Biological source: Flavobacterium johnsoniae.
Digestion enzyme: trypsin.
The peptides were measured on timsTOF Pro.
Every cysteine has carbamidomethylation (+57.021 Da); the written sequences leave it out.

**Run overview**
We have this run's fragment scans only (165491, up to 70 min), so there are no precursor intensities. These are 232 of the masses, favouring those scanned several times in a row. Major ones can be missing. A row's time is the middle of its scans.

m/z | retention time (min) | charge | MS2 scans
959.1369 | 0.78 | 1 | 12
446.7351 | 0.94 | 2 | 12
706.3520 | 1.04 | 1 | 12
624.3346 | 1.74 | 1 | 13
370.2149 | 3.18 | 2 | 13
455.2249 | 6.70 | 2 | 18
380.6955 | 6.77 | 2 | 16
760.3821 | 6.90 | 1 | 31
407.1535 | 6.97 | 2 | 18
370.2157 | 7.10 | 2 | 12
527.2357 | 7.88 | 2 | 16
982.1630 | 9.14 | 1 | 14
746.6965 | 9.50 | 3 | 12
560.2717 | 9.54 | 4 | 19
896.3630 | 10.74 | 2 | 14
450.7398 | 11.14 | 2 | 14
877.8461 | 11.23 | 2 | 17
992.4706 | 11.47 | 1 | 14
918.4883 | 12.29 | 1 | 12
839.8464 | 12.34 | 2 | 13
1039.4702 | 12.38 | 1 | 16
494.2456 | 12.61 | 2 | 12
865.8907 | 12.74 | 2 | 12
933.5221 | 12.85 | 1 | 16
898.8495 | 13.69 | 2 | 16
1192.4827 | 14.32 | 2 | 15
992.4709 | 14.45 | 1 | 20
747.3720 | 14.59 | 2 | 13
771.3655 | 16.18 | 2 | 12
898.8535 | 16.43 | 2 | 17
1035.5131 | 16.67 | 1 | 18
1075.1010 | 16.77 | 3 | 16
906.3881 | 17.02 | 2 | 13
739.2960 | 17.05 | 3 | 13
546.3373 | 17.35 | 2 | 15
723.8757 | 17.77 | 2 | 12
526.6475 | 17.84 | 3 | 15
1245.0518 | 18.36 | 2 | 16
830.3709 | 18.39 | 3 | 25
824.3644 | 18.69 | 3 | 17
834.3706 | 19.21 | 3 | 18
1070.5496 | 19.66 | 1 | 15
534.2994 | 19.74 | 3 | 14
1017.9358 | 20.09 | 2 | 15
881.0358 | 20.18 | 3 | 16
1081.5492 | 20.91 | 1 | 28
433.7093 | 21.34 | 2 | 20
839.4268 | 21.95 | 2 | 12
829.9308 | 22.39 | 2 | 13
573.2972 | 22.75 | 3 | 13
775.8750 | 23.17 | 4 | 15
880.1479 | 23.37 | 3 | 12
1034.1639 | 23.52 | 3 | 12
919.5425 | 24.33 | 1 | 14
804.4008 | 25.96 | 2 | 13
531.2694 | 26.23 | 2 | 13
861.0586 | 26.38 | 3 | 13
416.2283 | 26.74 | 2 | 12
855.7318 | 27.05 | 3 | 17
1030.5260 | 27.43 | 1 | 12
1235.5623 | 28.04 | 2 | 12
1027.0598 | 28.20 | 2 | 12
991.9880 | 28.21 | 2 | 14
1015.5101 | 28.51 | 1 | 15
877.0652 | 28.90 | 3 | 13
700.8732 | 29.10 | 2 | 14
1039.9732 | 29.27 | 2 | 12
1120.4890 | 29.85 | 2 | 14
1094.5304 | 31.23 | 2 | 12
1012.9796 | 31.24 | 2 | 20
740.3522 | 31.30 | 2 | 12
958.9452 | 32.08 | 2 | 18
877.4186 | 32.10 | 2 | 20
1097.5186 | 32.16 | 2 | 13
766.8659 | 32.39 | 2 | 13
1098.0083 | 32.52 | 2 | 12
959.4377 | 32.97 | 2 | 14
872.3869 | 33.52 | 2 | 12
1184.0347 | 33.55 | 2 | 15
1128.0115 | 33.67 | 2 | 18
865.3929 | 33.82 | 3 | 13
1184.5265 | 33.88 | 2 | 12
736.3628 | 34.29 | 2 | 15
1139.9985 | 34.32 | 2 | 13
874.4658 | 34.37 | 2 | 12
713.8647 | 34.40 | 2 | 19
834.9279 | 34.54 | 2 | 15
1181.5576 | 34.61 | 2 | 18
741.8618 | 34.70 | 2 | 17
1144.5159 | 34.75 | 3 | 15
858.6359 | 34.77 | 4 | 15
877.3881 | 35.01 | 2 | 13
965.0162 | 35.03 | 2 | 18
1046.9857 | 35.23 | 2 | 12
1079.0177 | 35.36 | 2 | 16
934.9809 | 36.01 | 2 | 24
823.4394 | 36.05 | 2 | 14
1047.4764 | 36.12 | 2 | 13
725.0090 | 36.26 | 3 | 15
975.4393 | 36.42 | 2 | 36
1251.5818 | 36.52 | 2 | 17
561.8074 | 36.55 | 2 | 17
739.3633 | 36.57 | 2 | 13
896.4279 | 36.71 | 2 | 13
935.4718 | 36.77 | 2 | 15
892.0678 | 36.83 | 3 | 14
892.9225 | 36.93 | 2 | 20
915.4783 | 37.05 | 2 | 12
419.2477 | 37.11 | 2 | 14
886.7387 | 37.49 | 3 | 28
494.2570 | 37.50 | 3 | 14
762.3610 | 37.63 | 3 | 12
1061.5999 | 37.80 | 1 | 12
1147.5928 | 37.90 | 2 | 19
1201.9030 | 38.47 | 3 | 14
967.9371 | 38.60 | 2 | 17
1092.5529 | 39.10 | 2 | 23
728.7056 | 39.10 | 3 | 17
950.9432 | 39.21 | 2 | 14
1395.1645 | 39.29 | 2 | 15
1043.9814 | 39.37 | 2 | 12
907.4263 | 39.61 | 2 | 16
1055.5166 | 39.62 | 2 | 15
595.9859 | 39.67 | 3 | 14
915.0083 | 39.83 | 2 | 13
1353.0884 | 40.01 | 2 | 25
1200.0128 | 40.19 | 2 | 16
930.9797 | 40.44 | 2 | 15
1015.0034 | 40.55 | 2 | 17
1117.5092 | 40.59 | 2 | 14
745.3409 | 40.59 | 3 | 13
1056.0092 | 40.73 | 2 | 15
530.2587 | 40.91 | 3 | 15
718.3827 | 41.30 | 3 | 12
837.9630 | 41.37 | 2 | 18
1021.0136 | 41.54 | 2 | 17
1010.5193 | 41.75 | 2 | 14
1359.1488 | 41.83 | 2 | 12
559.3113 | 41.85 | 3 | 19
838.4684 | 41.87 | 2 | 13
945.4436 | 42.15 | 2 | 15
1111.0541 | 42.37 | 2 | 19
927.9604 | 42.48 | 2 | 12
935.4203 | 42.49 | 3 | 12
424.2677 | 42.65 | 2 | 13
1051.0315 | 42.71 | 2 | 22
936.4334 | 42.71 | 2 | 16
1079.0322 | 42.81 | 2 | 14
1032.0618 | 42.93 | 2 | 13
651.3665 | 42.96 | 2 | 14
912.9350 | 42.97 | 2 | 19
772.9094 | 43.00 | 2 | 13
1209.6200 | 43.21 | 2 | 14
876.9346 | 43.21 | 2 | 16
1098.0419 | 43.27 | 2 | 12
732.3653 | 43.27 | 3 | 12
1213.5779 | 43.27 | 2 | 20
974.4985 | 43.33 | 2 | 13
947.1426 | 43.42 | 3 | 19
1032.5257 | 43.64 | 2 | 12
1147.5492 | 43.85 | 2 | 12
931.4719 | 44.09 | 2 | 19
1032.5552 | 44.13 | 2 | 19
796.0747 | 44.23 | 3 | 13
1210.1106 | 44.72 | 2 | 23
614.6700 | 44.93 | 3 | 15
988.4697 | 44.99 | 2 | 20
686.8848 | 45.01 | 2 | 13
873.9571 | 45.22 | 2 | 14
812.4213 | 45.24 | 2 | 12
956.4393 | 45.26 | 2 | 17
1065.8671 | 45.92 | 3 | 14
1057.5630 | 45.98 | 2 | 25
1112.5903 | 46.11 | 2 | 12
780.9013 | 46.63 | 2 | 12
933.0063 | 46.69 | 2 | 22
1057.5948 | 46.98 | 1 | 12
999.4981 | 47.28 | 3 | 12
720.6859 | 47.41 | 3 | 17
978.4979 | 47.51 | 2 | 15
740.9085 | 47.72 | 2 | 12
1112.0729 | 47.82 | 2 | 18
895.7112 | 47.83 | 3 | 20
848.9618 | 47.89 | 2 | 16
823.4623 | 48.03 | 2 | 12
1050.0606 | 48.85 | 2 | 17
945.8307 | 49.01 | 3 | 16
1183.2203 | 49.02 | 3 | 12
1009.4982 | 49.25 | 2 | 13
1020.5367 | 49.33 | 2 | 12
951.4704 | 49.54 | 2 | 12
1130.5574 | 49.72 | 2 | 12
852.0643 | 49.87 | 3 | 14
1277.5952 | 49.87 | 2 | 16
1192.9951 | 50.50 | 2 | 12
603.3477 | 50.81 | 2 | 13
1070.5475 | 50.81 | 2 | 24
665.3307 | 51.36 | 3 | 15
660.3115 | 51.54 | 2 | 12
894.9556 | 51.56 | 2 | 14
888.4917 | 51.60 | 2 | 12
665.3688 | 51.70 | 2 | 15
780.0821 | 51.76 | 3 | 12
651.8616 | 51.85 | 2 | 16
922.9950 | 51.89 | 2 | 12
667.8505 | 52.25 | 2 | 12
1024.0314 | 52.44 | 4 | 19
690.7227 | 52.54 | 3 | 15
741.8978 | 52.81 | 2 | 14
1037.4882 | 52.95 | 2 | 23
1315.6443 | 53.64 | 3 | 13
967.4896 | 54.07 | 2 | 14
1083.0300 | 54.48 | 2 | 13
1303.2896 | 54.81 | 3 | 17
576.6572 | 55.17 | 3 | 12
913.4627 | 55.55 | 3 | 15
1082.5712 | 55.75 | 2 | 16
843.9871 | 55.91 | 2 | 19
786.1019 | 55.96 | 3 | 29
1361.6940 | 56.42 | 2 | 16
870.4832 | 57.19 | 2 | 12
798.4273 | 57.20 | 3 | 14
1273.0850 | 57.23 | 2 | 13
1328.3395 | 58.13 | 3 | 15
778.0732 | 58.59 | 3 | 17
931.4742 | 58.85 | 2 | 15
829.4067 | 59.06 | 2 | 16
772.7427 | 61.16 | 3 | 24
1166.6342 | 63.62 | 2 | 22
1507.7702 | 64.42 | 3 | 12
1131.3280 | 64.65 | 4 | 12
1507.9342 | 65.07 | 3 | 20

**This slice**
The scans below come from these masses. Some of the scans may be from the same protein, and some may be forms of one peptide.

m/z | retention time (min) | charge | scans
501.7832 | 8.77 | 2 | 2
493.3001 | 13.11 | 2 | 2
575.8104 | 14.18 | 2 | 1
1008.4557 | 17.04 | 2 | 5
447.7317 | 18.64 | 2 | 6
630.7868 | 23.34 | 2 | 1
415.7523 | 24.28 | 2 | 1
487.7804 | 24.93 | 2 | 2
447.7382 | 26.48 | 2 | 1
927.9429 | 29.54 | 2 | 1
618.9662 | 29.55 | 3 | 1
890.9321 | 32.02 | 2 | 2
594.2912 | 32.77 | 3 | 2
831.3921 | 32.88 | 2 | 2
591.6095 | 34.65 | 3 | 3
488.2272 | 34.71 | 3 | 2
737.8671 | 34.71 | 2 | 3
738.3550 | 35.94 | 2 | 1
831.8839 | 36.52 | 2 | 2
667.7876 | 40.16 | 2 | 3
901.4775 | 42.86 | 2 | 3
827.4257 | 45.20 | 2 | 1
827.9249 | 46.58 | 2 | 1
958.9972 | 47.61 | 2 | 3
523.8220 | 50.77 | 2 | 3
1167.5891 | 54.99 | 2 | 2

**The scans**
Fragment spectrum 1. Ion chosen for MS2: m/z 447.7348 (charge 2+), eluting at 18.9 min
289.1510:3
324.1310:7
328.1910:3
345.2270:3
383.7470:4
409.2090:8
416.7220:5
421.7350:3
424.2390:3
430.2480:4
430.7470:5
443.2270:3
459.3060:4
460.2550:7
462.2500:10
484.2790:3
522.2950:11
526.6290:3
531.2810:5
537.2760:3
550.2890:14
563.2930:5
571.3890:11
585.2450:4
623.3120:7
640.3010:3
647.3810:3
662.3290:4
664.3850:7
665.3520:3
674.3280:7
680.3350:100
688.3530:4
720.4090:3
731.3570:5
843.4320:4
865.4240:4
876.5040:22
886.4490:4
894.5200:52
Matched peaks: y4 at 460.2550, y5 +Y at 623.3120, y6 +G at 680.3350, y4-NH3 at 443.2270, y6-H2O at 662.3290
Assignment: TIGYGVER, probability 90%
Source protein: CarboxypepD_reg-like domain-containing protein (SAMN05444388_101465, A0A1M5GLI3)

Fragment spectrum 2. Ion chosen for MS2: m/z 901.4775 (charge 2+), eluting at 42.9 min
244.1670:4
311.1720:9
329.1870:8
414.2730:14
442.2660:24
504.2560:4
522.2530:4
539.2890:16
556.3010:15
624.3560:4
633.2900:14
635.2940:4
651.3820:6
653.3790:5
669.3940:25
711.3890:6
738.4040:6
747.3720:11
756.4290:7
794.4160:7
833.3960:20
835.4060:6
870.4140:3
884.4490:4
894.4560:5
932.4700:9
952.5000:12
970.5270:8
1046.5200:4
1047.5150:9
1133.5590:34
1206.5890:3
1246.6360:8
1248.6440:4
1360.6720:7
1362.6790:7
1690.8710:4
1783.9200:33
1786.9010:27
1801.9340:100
Matched peaks: y2 +PK at 244.1670, y4 +ME at 504.2560, y5 +E at 633.2900, y7 +SI at 833.3960, y8 +V at 932.4700, y9 +N at 1046.5200, y10 +S at 1133.5590, y11 +L at 1246.6360, y12 +N at 1360.6720, y14^2 +NI at 794.4160, b3 +LTN at 329.1870, b4 +I at 442.2660, b5 +N at 556.3010, b6 +L at 669.3940, b7 +S at 756.4290, b3-H2O at 311.1720, b5-NH3 at 539.2890, b6-H2O at 651.3820, b7-H2O at 738.4040, b9-NH3 at 952.5000, a4 at 414.2730, precursor at 1801.9340
Assignment: LTNINLSNVSIEMEPK, probability 99%
Source protein: CarboxypepD_reg-like domain-containing protein (SAMN05444388_101465, A0A1M5GLI3)

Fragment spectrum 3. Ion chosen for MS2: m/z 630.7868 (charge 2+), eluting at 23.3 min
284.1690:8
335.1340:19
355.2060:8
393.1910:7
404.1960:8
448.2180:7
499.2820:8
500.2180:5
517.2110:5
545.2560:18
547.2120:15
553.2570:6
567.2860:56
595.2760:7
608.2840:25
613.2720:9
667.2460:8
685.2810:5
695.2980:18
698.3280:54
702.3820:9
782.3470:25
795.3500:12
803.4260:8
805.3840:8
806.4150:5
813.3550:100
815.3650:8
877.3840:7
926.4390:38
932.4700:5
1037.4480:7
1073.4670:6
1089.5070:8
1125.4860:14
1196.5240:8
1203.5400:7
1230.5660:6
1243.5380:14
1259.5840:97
Matched peaks: y2 +HK at 284.1690, y3 +A at 355.2060, y5 +PD at 567.2860, y6 +M at 698.3280, y7 +D at 813.3550, y8 +L at 926.4390, y9 +Y at 1089.5070, y9^2 at 545.2560, y10 +N at 1203.5400, b3 +GNY at 335.1340, b4 +L at 448.2180, y7-H2O at 795.3500
Assignment: GNYLDMPDAHK, probability 99%
Source protein: CarboxypepD_reg-like domain-containing protein (SAMN05444388_101465, A0A1M5GLI3)

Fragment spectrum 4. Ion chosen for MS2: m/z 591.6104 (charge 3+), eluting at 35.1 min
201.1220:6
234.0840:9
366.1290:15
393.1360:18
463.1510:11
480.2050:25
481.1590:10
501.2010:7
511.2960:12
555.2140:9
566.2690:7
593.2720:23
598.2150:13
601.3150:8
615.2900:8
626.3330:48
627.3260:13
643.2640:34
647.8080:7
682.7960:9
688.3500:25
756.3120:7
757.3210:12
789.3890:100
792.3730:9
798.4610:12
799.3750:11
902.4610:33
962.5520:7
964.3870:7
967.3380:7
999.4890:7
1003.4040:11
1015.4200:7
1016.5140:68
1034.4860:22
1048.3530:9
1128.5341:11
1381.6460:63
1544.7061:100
Matched peaks: y4 at 511.2960, y5 +D at 626.3330, y6 +Y at 789.3890, y7 +I at 902.4610, y8 +N at 1016.5140, y10^2 +DY at 647.8080, y11 +S at 1381.6460, y12 +Y at 1544.7061, b12^2 at 757.3210, y8-NH3 at 999.4890, y11-NH3^2 at 682.7960, a2 at 201.1220, int. YSD at 366.1290
Assignment: DLYSDYNIYDNHLK, probability 99%
Source protein: CarboxypepD_reg-like domain-containing protein (SAMN05444388_101465, A0A1M5GLI3)

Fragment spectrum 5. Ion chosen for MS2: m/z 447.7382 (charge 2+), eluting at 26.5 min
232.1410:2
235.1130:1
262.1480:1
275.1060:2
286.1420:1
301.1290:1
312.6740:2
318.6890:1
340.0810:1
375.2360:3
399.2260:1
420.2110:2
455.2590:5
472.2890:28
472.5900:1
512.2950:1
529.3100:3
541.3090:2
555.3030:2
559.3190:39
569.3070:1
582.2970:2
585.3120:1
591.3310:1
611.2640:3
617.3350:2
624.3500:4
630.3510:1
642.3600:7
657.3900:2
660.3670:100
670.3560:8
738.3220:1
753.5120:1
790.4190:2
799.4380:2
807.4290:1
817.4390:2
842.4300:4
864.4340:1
Matched peaks: y2 +SR at 262.1480, y3 +L at 375.2360, y4 +P at 472.2890, y5 +S at 559.3190, y6 +T at 660.3670, y7 +F at 807.4290, y4-NH3 at 455.2590, y5-H2O at 541.3090, y6-H2O at 642.3600, y7-NH3 at 790.4190, int. TSP at 286.1420, int. TSPL at 399.2260
Assignment: SFTSPLSR, probability 99%
Source protein: CarboxypepD_reg-like domain-containing protein (SAMN05444388_101465, A0A1M5GLI3)

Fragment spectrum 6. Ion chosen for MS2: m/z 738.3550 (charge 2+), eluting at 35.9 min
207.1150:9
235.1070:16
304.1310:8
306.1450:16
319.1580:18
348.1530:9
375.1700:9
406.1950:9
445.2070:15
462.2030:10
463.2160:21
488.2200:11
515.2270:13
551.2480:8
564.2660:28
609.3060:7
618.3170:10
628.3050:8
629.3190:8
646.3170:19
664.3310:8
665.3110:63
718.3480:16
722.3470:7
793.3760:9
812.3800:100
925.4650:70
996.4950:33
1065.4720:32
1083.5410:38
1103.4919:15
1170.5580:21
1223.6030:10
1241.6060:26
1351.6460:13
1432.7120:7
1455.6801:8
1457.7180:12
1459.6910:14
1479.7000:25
Matched peaks: y3 +N[Deamidated]GK at 319.1580, y4 +S at 406.1950, y5 +G at 463.2160, y6 +T at 564.2660, y7 +T at 665.3110, y8 +F at 812.3800, y9 +L at 925.4650, y10 +A at 996.4950, y11 +S at 1083.5410, y12 +S at 1170.5580, y13 +A at 1241.6060, b2 +SF at 235.1070, b3 +A at 306.1450, b6 +SSA at 551.2480, b7 +L at 664.3310, y5-H2O at 445.2070, y13-H2O at 1223.6030, b4-H2O at 375.1700, b5-H2O at 462.2030, b7-H2O at 646.3170, a2 at 207.1150
Assignment: SFASSALFTTGSN[Deamidated]GK, probability 95%
Source protein: CarboxypepD_reg-like domain-containing protein (SAMN05444388_101465, A0A1M5GLI3)

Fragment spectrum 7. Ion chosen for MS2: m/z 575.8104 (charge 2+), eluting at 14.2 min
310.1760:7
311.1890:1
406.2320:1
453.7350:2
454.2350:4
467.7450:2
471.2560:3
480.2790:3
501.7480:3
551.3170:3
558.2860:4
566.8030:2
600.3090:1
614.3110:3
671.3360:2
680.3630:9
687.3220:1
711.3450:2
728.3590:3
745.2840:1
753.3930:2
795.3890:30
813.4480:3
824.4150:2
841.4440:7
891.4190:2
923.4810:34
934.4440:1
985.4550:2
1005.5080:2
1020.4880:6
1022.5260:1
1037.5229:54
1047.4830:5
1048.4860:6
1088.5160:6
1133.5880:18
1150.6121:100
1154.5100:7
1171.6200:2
Matched peaks: y2 +YK at 310.1760, y4 +GI at 480.2790, y5 +A at 551.3170, y6 +E at 680.3630, y7 +D at 795.3890, y8 +K at 923.4810, y9 +N at 1037.5229, b4 at 471.2560, b6 +EA at 671.3360, b7 +G at 728.3590, b8 +I at 841.4440, y3-NH3 at 406.2320, y8-NH3^2 at 453.7350, y9-NH3 at 1020.4880, b4-NH3 at 454.2350, b8-NH3 at 824.4150, a8 at 813.4480, precursor-H2O^2 at 566.8030, precursor at 1150.6121
Assignment: LNKDEAGIYK, probability 99%
Source protein: CarboxypepD_reg-like domain-containing protein (SAMN05444388_101465, A0A1M5GLI3)

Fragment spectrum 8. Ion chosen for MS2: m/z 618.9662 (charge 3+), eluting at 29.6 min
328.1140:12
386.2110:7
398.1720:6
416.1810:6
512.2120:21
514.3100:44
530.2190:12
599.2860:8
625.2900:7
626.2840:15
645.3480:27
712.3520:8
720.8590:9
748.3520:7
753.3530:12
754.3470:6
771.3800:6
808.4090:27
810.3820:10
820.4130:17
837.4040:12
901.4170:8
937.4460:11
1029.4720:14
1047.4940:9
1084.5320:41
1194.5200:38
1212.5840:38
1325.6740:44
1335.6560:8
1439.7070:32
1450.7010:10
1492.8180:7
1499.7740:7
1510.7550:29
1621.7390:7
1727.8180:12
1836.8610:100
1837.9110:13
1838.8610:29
Matched peaks: y4 at 514.3100, y5 +M at 645.3480, y6 +Y at 808.4090, y7 +E at 937.4460, y8 +F at 1084.5320, y9 +Q at 1212.5840, y10 +I at 1325.6740, y11 +N at 1439.7070, y12 +A at 1510.7550, y13^2 +E at 820.4130, b4 at 416.1810, b5 +N at 530.2190, b9 at 1047.4940, b3-NH3 at 328.1140, b4-H2O at 398.1720, b5-H2O at 512.2120, b6-H2O at 625.2900, b6-NH3 at 626.2840, b7-H2O at 753.3530, b7-NH3 at 754.3470, b8-NH3 at 901.4170, b9-H2O at 1029.4720
Assignment: QSEANIQFEYMPNRK, probability 99%
Source protein: CarboxypepD_reg-like domain-containing protein (SAMN05444388_101465, A0A1M5GLI3)

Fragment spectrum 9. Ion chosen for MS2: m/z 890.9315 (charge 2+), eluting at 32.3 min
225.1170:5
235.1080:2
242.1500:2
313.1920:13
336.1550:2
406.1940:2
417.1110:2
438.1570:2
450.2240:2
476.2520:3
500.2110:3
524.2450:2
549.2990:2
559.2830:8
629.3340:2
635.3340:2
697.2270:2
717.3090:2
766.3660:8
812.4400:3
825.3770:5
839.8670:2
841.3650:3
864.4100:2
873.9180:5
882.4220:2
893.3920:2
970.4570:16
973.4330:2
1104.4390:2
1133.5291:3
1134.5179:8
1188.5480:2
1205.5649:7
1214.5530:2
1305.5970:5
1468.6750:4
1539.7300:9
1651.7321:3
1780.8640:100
Matched peaks: y6 at 766.3660, y8 +GF at 970.4570, y9 +Y at 1133.5291, y11 +TA at 1305.5970, y12 +Y at 1468.6750, y13 +A at 1539.7300, b2 +LQ at 242.1500, b3 +A at 313.1920, b4 +Y at 476.2520, y14-H2O^2 at 825.3770, b5-H2O at 559.2830, precursor-NH3^2 at 882.4220, precursor at 1780.8640, int. AYT at 336.1550
Assignment: LQAYTAYGFDDNKFK, probability 90%
Source protein: CarboxypepD_reg-like domain-containing protein (SAMN05444388_101465, A0A1M5GLI3)

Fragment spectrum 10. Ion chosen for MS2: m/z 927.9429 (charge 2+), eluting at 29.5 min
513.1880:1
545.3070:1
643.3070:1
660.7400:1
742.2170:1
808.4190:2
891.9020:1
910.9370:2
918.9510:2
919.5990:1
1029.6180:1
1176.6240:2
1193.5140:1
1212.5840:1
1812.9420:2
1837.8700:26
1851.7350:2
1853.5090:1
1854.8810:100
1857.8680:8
Matched peaks: y6 at 808.4190, y9 +QFE at 1212.5840, b6 at 643.3070, b5-NH3 at 513.1880, b10-NH3 at 1193.5140, precursor-H2O^2 at 918.9510, precursor at 1854.8810
Assignment: QSEANIQFEYMPNRK, probability 60%
Source protein: CarboxypepD_reg-like domain-containing protein (SAMN05444388_101465, A0A1M5GLI3), if the peptide is right

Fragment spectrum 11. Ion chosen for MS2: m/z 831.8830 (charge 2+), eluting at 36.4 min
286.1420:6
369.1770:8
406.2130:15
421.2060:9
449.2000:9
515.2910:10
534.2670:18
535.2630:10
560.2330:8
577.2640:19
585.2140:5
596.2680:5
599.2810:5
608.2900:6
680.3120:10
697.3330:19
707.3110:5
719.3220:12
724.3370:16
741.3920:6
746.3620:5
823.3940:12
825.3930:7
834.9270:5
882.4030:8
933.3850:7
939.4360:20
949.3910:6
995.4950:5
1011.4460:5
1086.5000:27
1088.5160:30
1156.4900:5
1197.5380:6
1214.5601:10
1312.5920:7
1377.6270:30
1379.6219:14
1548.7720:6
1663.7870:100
Matched peaks: y3 +MQK at 406.2130, y4 +Q at 534.2670, y5 +Y at 697.3330, y6 +Q at 825.3930, y7 +N at 939.4360, y8 +F at 1086.5000, y9 +Q at 1214.5601, y10 +Y at 1377.6270, b3 +N[Deamidated]GL at 286.1420, b4 +Y at 449.2000, b5 +Q at 577.2640, b6 +F at 724.3370, y5-NH3 at 680.3120, y9-NH3 at 1197.5380, y9-NH3^2 at 599.2810, b5-NH3 at 560.2330, b6-NH3 at 707.3110, b8-NH3 at 949.3910, a4 at 421.2060
Assignment: N[Deamidated]GLYQFNQYQMQK, probability 90%
Source protein: CarboxypepD_reg-like domain-containing protein (SAMN05444388_101465, A0A1M5GLI3)

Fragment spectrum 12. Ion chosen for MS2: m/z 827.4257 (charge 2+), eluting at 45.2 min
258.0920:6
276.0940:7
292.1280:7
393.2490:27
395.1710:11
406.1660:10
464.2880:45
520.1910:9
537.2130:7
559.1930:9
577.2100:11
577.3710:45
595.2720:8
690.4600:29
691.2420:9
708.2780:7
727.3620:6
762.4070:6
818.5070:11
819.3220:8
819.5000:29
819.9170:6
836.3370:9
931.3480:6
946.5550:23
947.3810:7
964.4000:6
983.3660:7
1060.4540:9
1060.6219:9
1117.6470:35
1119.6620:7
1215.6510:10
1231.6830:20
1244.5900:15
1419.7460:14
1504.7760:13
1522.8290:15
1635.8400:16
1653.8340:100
Matched peaks: y3 +FVK at 393.2490, y4 +A at 464.2880, y5 +L at 577.3710, y6 +I at 690.4600, y7 +Q at 818.5070, y8 +Q at 946.5550, y9 +N at 1060.6219, y10 +G at 1117.6470, y11 +N at 1231.6830, y14 +SGF at 1522.8290, b5 at 537.2130, b7 +GN at 708.2780, b8 +Q at 836.3370, b9 +Q at 964.4000, y14-H2O at 1504.7760, b3-H2O at 258.0920, b5-NH3 at 520.1910, b6-NH3 at 577.2100, b7-NH3 at 691.2420, b8-NH3 at 819.3220, b9-NH3 at 947.3810, b10-NH3 at 1060.4540, b12-NH3 at 1244.5900, int. SGF at 292.1280
Assignment: MSGFNGNQQILAFVK, probability 99%
Source protein: CarboxypepD_reg-like domain-containing protein (SAMN05444388_101465, A0A1M5GLI3)

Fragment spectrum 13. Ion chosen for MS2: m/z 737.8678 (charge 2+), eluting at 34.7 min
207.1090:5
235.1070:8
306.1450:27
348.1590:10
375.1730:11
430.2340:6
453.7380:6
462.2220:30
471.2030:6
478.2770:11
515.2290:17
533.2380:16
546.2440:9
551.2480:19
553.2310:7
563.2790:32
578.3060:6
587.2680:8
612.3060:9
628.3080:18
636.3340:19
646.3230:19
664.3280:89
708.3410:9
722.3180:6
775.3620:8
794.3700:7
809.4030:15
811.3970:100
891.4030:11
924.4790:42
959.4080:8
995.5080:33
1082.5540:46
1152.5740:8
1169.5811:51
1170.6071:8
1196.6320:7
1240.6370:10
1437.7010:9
Relative to scan 6, this peptide measures about 0.97 Da lighter. Recurring here: scan 6's b2, b3, b6 and b7. Shifted by that mass: that scan's y6 to 563.2790, y9 to 924.4790, y10 to 995.5080, y11 to 1082.5540, y12 to 1169.5811.
Matched peaks: y5 at 462.2220, y6 +T at 563.2790, y9 +LFT at 924.4790, y10 +A at 995.5080, y11 +S at 1082.5540, y12 +S at 1169.5811, y13 +A at 1240.6370, b2 +SF at 235.1070, b3 +A at 306.1450, b6 +SSA at 551.2480, b7 +L at 664.3280, b8 +F at 811.3970, y6-NH3 at 546.2440, y8-NH3 at 794.3700, y9-H2O^2 at 453.7380, y12-NH3 at 1152.5740, y13-NH3^2 at 612.3060, b4-H2O at 375.1730, b6-H2O at 533.2380, b7-H2O at 646.3230, a2 at 207.1090, a7 at 636.3340
Assignment: SFASSALFTTGSNGK, probability 99%
Source protein: CarboxypepD_reg-like domain-containing protein (SAMN05444388_101465, A0A1M5GLI3)

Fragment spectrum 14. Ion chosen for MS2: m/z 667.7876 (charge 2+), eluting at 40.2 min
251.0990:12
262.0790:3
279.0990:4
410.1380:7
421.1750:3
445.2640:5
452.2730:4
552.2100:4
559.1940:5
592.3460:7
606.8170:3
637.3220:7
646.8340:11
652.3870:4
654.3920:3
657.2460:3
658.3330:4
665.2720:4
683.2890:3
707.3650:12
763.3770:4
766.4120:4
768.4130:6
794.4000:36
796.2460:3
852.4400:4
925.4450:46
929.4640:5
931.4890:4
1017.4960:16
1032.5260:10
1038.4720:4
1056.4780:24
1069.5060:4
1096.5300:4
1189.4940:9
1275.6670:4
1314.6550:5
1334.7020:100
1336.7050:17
Matched peaks: y5 at 592.3460, y6 +D at 707.3650, y7 +S at 794.4000, y8 +M at 925.4450, y9 +M at 1056.4780, b2 +DY at 279.0990, b3 +M at 410.1380, y9-H2O at 1038.4720, a2 at 251.0990, int. SDFA at 421.1750
Assignment: DYMMSDFALNK, probability 99%
Source protein: CarboxypepD_reg-like domain-containing protein (SAMN05444388_101465, A0A1M5GLI3)

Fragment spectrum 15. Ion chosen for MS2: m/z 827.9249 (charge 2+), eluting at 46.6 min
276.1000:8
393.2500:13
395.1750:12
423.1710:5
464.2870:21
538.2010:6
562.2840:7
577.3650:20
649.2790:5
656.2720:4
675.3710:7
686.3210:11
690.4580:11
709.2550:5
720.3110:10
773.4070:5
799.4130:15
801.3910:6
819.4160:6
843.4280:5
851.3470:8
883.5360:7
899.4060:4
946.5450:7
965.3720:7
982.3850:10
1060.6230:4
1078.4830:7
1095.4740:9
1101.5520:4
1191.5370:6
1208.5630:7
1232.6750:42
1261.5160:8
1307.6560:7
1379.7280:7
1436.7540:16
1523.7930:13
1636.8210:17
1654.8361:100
Compared with scan 12, this peptide measures about 1.00 Da heavier. Shared peaks include scan 12's y3, y4, y5, y6 and y9. Shifted by that mass: scan 12's b5 to 538.2010, y11 to 1232.6750.
Matched peaks: y3 +FVK at 393.2500, y4 +A at 464.2870, y5 +L at 577.3650, y6 +I at 690.4580, y9 +NQQ at 1060.6230, y11 +N[Deamidated]G at 1232.6750, y12 +F at 1379.7280, y13 +G at 1436.7540, y14 +S at 1523.7930, b3 +MSG at 276.1000, b4 +F at 423.1710, b5 +N[Deamidated] at 538.2010, b7 +GN at 709.2550, b9 +QQ at 965.3720, b10 +I at 1078.4830, b11 +L at 1191.5370, a4 at 395.1750, precursor-NH3^2 at 819.4160, precursor at 1654.8361
Assignment: MSGFN[Deamidated]GNQQILAFVK, probability 98%
Source protein: CarboxypepD_reg-like domain-containing protein (SAMN05444388_101465, A0A1M5GLI3)

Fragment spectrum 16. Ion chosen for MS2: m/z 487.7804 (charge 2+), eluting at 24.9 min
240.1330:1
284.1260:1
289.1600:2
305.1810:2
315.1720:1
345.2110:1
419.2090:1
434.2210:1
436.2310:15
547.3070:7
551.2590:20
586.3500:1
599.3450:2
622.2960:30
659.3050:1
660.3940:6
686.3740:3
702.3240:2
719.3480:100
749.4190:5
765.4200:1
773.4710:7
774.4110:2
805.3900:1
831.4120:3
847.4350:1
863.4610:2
Matched peaks: y3 +TGK at 305.1810, y4 +E at 434.2210, y5 +L at 547.3070, y6 +I at 660.3940, y7 +I at 773.4710, b3 +SNI at 315.1720
Assignment: SNIILETGK, probability 90%
Source protein: CarboxypepD_reg-like domain-containing protein (SAMN05444388_101465, A0A1M5GLI3)
Likely also present: GSIPADFGGR, charge 2, m/z 488.74; its peaks: y3 at 289.1600, y4 at 436.2310, y5 at 551.2590, y6 at 622.2960, y7 at 719.3480

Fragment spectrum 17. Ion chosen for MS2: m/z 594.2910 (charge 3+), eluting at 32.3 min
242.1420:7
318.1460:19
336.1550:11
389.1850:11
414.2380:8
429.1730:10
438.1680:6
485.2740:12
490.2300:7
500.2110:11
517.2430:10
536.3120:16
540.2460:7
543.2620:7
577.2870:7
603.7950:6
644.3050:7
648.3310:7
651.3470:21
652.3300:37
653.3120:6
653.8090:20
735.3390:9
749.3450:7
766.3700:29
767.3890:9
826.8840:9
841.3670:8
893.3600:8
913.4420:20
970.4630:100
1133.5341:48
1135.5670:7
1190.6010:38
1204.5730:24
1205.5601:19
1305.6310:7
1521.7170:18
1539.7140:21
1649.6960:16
Same neutral mass as scan 9, in a different charge state and at about the same time. The peaks in common include that scan's y6, y8, y9 and y13.
Matched peaks: y4 at 536.3120, y5 +D at 651.3470, y6 +D at 766.3700, y7 +F at 913.4420, y8 +G at 970.4630, y9 +Y at 1133.5341, y10 +A at 1204.5730, y11 +T at 1305.6310, y11^2 at 653.3120, y12^3 +Y at 490.2300, y13 +A at 1539.7140, b5 at 577.2870, b6 +A at 648.3310, y6-NH3 at 749.3450, y11-H2O^2 at 644.3050, y13-H2O at 1521.7170, b13-H2O^2 at 735.3390, int. AYT-H2O at 318.1460, int. AYT at 336.1550
Assignment: LQAYTAYGFDDNKFK, probability 99%
Source protein: CarboxypepD_reg-like domain-containing protein (SAMN05444388_101465, A0A1M5GLI3)

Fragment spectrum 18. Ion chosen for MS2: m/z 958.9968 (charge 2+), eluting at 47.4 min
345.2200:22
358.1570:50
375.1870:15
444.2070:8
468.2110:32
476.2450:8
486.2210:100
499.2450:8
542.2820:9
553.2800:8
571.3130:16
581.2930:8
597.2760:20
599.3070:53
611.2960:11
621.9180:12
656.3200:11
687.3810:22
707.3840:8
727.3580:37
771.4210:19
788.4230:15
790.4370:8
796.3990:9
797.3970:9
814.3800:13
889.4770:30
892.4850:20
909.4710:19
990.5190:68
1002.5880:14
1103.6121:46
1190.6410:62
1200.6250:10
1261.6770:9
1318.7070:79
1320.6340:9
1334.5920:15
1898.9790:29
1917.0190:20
Matched peaks: y3 +LGR at 345.2200, y6 +NDI at 687.3810, y7 +T at 788.4230, y8 +T at 889.4770, y9 +T at 990.5190, y10 +L at 1103.6121, y11 +S at 1190.6410, y12 +A at 1261.6770, y13 +G at 1318.7070, b3 +DIE at 358.1570, b4 +Q at 486.2210, b5 +I at 599.3070, b6 +G at 656.3200, b7 +A at 727.3580, b8 +S at 814.3800, y14-H2O^2 at 707.3840, y15-H2O^2 at 771.4210, y17-H2O^2 at 892.4850, b4-H2O at 468.2110, b5-H2O at 581.2930, b8-H2O at 796.3990, b9-H2O at 909.4710, a5 at 571.3130, int. TNDI at 444.2070, b8-H2O 13C at 797.3970
Assignment: DIEQIGASLTTTNDILGR, probability 99%
Source protein: CarboxypepD_reg-like domain-containing protein (SAMN05444388_101465, A0A1M5GLI3)

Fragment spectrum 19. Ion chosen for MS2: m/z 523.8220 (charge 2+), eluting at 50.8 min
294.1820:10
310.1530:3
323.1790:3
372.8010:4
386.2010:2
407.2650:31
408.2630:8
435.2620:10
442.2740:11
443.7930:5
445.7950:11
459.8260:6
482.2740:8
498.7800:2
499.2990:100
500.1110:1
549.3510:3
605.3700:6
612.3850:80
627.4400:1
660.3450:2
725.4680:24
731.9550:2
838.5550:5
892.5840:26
Matched peaks: y4 at 442.2740, y5 +G at 499.2990, y6 +I at 612.3850, y7 +I at 725.4680, y8 +I at 838.5550, b4 at 435.2620, b6 +IG at 605.3700, y5-NH3 at 482.2740, a3 at 294.1820, a4 at 407.2650
Assignment: [Gln->pyro-Glu]-QPIIIGPLGR, probability 99%
Source protein: CarboxypepD_reg-like domain-containing protein (SAMN05444388_101465, A0A1M5GLI3)

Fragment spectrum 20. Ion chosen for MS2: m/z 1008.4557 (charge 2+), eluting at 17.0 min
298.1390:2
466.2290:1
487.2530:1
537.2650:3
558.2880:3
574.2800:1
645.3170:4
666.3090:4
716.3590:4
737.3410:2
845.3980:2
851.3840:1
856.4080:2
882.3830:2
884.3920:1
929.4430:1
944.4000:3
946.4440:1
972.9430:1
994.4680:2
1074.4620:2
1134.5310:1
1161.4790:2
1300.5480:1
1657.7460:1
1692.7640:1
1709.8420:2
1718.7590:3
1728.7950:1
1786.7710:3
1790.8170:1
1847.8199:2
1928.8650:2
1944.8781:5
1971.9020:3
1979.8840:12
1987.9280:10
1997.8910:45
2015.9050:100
Matched peaks: y16 at 1928.8650, b5 at 558.2880, b6 +S at 645.3170, b8 +EA at 845.3980, b15 at 1786.7710, precursor at 2015.9050
Assignment: SDVKQSEANIQFEYM[Oxidation]PN, probability 85%
Source protein: CarboxypepD_reg-like domain-containing protein (SAMN05444388_101465, A0A1M5GLI3)

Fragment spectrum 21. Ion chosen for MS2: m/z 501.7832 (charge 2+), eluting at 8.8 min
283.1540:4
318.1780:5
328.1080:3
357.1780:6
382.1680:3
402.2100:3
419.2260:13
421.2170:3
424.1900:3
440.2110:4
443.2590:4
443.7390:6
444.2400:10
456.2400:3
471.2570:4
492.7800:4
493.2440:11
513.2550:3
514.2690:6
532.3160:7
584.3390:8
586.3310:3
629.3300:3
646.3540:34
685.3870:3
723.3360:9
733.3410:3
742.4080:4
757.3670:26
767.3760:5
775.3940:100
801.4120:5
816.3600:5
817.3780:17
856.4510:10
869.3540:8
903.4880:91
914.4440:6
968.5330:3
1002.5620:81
Matched peaks: y3 +GNK at 318.1780, y4 +T at 419.2260, y6 +NL at 646.3540, y7 +E at 775.3940, y8 +K at 903.4880, b4 at 471.2570, b5 +L at 584.3390, b6 +T at 685.3870, b7 +G at 742.4080, b8 +N at 856.4510, y6-NH3 at 629.3300, y8-NH3^2 at 443.7390, a4 at 443.2590, precursor-H2O^2 at 492.7800, precursor at 1002.5620, int. ENL at 357.1780
Assignment: VKENLTGNK, probability 99%
Source protein: CarboxypepD_reg-like domain-containing protein (SAMN05444388_101465, A0A1M5GLI3)

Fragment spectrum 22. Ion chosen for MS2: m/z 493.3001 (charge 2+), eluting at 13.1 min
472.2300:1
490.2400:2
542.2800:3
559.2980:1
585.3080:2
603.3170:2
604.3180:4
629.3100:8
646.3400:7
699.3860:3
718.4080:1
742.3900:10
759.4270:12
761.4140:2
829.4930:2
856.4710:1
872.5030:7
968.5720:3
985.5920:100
Matched peaks: y5 at 559.2980, y6 +S at 646.3400, y7 +I at 759.4270, y8 +I at 872.5030, y5-NH3 at 542.2800, y6-NH3 at 629.3100, y7-NH3 at 742.3900, precursor at 985.5920
Assignment: IIISGGNRR, probability 50% or LIISGGNRR, probability 50%
Leucine and isoleucine cannot be told apart here.
Source protein: CarboxypepD_reg-like domain-containing protein (SAMN05444388_101465, A0A1M5GLI3)

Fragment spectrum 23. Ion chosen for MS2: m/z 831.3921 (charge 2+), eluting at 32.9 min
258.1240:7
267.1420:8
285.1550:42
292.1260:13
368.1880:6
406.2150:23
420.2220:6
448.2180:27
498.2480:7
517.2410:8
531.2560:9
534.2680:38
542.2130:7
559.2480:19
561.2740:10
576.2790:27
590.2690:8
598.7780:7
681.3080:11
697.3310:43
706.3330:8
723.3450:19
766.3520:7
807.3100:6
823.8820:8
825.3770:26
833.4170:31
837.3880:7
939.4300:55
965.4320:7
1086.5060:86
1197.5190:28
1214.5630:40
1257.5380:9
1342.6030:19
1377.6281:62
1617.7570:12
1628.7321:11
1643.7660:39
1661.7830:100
Compared with scan 11, the neutral mass is about 0.98 Da lighter. Shared peaks include scan 11's y3, y4, y5, y6, y7, y8, y9 and y10. Moved by the same mass: that scan's b3 to 285.1550, b4 to 448.2180, b5 to 576.2790, b6 to 723.3450.
Matched peaks: y3 +MQK at 406.2150, y4 +Q at 534.2680, y5 +Y at 697.3310, y6 +Q at 825.3770, y7 +N at 939.4300, y8 +F at 1086.5060, y9 +Q at 1214.5630, y10 +Y at 1377.6281, b3 +NGL at 285.1550, b4 +Y at 448.2180, b5 +Q at 576.2790, b6 +F at 723.3450, b7 +N at 837.3880, b8 +Q at 965.4320, y4-NH3 at 517.2410, y9-NH3 at 1197.5190, b3-H2O at 267.1420, b5-NH3 at 559.2480, a4 at 420.2220, int. YQ at 292.1260
Assignment: NGLYQFNQYQMQK, probability 99%
Source protein: CarboxypepD_reg-like domain-containing protein (SAMN05444388_101465, A0A1M5GLI3)

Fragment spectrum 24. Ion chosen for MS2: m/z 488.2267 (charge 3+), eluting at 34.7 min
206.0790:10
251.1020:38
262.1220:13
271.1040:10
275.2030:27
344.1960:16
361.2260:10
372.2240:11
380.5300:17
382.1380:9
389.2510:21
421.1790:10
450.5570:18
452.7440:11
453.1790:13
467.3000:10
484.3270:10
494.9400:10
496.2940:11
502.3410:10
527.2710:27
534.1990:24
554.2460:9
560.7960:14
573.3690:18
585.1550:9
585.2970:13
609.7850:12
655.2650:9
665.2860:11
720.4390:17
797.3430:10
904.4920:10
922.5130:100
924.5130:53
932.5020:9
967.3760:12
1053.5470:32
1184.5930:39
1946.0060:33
Relative to scan 14, the neutral mass is about 128.10 Da heavier. Moved by the same mass: scan 14's y5 to 720.4390 (y6 here), y7 to 922.5130 (y8 here), y8 to 1053.5470 (y9 here), y9 to 1184.5930 (y10 here).
Matched peaks: y2 +KK at 275.2030, y3 +N at 389.2510, y4 +L at 502.3410, y5 +A at 573.3690, y6 +F at 720.4390, y8 +SD at 922.5130, y9 +M at 1053.5470, y9^2 at 527.2710, y10 +M at 1184.5930, y3-NH3 at 372.2240, y4-H2O at 484.3270, y8-H2O at 904.4920, y8-H2O^2 at 452.7440, a2 at 251.1020, a3 at 382.1380
Assignment: DYMMSDFALNKK, probability 99%
Source protein: CarboxypepD_reg-like domain-containing protein (SAMN05444388_101465, A0A1M5GLI3)

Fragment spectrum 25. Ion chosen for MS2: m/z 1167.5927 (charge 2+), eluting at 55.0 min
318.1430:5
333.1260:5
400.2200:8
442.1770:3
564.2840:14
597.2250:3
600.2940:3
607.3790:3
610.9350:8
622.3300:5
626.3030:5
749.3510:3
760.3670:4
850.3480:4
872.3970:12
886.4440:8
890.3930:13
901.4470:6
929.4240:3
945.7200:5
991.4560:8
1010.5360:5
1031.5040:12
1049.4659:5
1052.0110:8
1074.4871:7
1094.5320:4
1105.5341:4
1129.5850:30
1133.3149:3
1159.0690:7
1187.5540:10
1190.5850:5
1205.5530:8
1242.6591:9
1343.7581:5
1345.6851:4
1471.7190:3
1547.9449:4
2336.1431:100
Matched peaks: y11 at 1129.5850, y12 +L at 1242.6591, b7 at 890.3930, b8 +T at 991.4560, b10 +TL at 1205.5530, b3-H2O at 318.1430, b7-H2O at 872.3970, b9-H2O at 1074.4871, b10-H2O at 1187.5540, precursor-NH3^2 at 1159.0690
Assignment: TFSLDYYTTLPSVSDPMGVIK, probability 60%
Source protein: CarboxypepD_reg-like domain-containing protein (SAMN05444388_101465, A0A1M5GLI3), if the peptide is right

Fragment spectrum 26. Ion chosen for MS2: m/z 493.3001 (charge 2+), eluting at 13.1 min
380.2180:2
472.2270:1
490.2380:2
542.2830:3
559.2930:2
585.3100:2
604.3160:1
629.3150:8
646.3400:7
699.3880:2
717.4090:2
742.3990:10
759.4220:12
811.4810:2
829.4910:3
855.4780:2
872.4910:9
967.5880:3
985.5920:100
Matched peaks: y6 at 646.3400, y7 +I at 759.4220, y7^2 at 380.2180, y8 +I at 872.4910, b8 at 811.4810, y5-NH3 at 542.2830, y6-NH3 at 629.3150, y7-NH3 at 742.3990, y8-NH3 at 855.4780, precursor at 985.5920
Assignment: IIISGGNRR, probability 50% or LIISGGNRR, probability 50%
Leucine and isoleucine cannot be told apart here.
Source protein: CarboxypepD_reg-like domain-containing protein (SAMN05444388_101465, A0A1M5GLI3)

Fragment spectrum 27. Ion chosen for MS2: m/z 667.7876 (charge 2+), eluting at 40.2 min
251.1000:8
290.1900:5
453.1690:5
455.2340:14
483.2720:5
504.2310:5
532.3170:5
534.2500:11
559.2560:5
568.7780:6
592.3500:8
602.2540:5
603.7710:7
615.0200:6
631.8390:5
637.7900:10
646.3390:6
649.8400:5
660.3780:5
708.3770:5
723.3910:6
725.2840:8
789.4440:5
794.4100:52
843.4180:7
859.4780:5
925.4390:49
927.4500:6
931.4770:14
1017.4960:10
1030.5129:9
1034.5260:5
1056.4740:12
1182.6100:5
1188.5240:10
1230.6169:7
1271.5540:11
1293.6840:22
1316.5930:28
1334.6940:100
Same precursor as scan 14 and at about the same time. Shared peaks include scan 14's y5, y7, y8 and y9.
Matched peaks: y5 at 592.3500, y7 +SD at 794.4100, y8 +M at 925.4390, y9 +M at 1056.4740, a2 at 251.1000
Assignment: DYMMSDFALNK, probability 90%
Source protein: CarboxypepD_reg-like domain-containing protein (SAMN05444388_101465, A0A1M5GLI3)

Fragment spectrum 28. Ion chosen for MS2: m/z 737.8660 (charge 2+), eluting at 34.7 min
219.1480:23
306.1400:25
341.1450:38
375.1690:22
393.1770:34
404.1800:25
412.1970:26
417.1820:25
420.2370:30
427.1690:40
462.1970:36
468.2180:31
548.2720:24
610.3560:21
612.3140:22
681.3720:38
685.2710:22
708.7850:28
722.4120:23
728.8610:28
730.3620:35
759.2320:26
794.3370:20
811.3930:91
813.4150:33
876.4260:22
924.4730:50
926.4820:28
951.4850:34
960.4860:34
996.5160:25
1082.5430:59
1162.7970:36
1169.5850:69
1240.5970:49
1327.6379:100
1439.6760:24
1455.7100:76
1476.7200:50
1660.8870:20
Same precursor as scan 13 and at about the same time. Recurring here: that scan's b3, b8, y9, y11 and y12.
Matched peaks: y9 at 924.4730, y11 +SA at 1082.5430, y12 +S at 1169.5850, y13 +A at 1240.5970, b3 +SFA at 306.1400, b4 +S at 393.1770, b8 at 811.3930, b4-H2O at 375.1690, b5-H2O at 462.1970, precursor-H2O^2 at 728.8610
Assignment: SFASSALFTTGSNGK, probability 90%
Source protein: CarboxypepD_reg-like domain-containing protein (SAMN05444388_101465, A0A1M5GLI3)

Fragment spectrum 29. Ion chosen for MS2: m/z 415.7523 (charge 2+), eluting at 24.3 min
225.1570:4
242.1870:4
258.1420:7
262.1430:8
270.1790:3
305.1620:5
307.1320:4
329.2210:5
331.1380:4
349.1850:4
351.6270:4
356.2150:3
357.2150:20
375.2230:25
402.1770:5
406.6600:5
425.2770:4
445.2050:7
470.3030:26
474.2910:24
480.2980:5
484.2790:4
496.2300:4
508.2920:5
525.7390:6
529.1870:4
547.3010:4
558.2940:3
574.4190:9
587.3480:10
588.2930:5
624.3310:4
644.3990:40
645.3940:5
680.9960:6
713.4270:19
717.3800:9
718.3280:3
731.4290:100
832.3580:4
Matched peaks: y2 +DK at 262.1430, y3 +L at 375.2230, y4 +V at 474.2910, y6 +GI at 644.3990, y7 +S at 731.4290, b4 at 357.2150, y7-H2O at 713.4270, a4 at 329.2210, int. GIV at 270.1790
Assignment: VSGIVLDK, probability 99%
Source protein: CarboxypepD_reg-like domain-containing protein (SAMN05444388_101465, A0A1M5GLI3)

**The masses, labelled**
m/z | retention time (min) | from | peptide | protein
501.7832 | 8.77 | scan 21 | VKENLTGNK | CarboxypepD_reg-like domain-containing protein (A0A1M5GLI3)
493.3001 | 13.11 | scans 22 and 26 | IIISGGNRR (I or L uncertain) | CarboxypepD_reg-like domain-containing protein (A0A1M5GLI3)
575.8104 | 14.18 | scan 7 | LNKDEAGIYK | CarboxypepD_reg-like domain-containing protein (A0A1M5GLI3)
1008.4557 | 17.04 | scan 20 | SDVKQSEANIQFEYM[Oxidation]PN | CarboxypepD_reg-like domain-containing protein (A0A1M5GLI3)
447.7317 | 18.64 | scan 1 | TIGYGVER | CarboxypepD_reg-like domain-containing protein (A0A1M5GLI3)
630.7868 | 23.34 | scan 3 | GNYLDMPDAHK | CarboxypepD_reg-like domain-containing protein (A0A1M5GLI3)
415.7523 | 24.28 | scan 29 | VSGIVLDK | CarboxypepD_reg-like domain-containing protein (A0A1M5GLI3)
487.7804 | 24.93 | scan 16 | SNIILETGK | CarboxypepD_reg-like domain-containing protein (A0A1M5GLI3)
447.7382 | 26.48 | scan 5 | SFTSPLSR | CarboxypepD_reg-like domain-containing protein (A0A1M5GLI3)
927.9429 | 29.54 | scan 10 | QSEANIQFEYMPNRK (uncertain) | CarboxypepD_reg-like domain-containing protein (A0A1M5GLI3), if the peptide is right
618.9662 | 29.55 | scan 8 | QSEANIQFEYMPNRK | CarboxypepD_reg-like domain-containing protein (A0A1M5GLI3)
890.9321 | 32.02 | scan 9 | LQAYTAYGFDDNKFK | CarboxypepD_reg-like domain-containing protein (A0A1M5GLI3)
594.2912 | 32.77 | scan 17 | LQAYTAYGFDDNKFK | CarboxypepD_reg-like domain-containing protein (A0A1M5GLI3)
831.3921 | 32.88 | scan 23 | NGLYQFNQYQMQK | CarboxypepD_reg-like domain-containing protein (A0A1M5GLI3)
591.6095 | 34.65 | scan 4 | DLYSDYNIYDNHLK | CarboxypepD_reg-like domain-containing protein (A0A1M5GLI3)
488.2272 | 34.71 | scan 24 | DYMMSDFALNKK | CarboxypepD_reg-like domain-containing protein (A0A1M5GLI3)
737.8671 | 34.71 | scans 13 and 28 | SFASSALFTTGSNGK | CarboxypepD_reg-like domain-containing protein (A0A1M5GLI3)
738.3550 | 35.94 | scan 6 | SFASSALFTTGSN[Deamidated]GK | CarboxypepD_reg-like domain-containing protein (A0A1M5GLI3)
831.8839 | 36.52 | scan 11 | N[Deamidated]GLYQFNQYQMQK | CarboxypepD_reg-like domain-containing protein (A0A1M5GLI3)
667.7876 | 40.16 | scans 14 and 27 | DYMMSDFALNK | CarboxypepD_reg-like domain-containing protein (A0A1M5GLI3)
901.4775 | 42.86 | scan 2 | LTNINLSNVSIEMEPK | CarboxypepD_reg-like domain-containing protein (A0A1M5GLI3)
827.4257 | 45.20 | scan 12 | MSGFNGNQQILAFVK | CarboxypepD_reg-like domain-containing protein (A0A1M5GLI3)
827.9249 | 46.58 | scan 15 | MSGFN[Deamidated]GNQQILAFVK | CarboxypepD_reg-like domain-containing protein (A0A1M5GLI3)
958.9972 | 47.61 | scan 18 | DIEQIGASLTTTNDILGR | CarboxypepD_reg-like domain-containing protein (A0A1M5GLI3)
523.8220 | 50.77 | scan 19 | [Gln->pyro-Glu]-QPIIIGPLGR | CarboxypepD_reg-like domain-containing protein (A0A1M5GLI3)
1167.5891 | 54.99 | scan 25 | TFSLDYYTTLPSVSDPMGVIK (uncertain) | CarboxypepD_reg-like domain-containing protein (A0A1M5GLI3), if the peptide is right

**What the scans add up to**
- Scans 1, 2, 3, 4, 5, 6, 7, 8, 9, 11, 12, 13, 14, 15, 16, 17, 18, 19, 20, 21, 22, 23, 24, 26, 27, 28 and 29: 20 peptides of CarboxypepD_reg-like domain-containing protein (SAMN05444388_101465, A0A1M5GLI3). These scans cover residues 33-40, 141-153, 215-252, 257-264, 351-362, 417-426, 492-506, 521-578, 619-645, 682-700 and 820-830 of its 841 residues. Scans 10 and 25 may belong here too.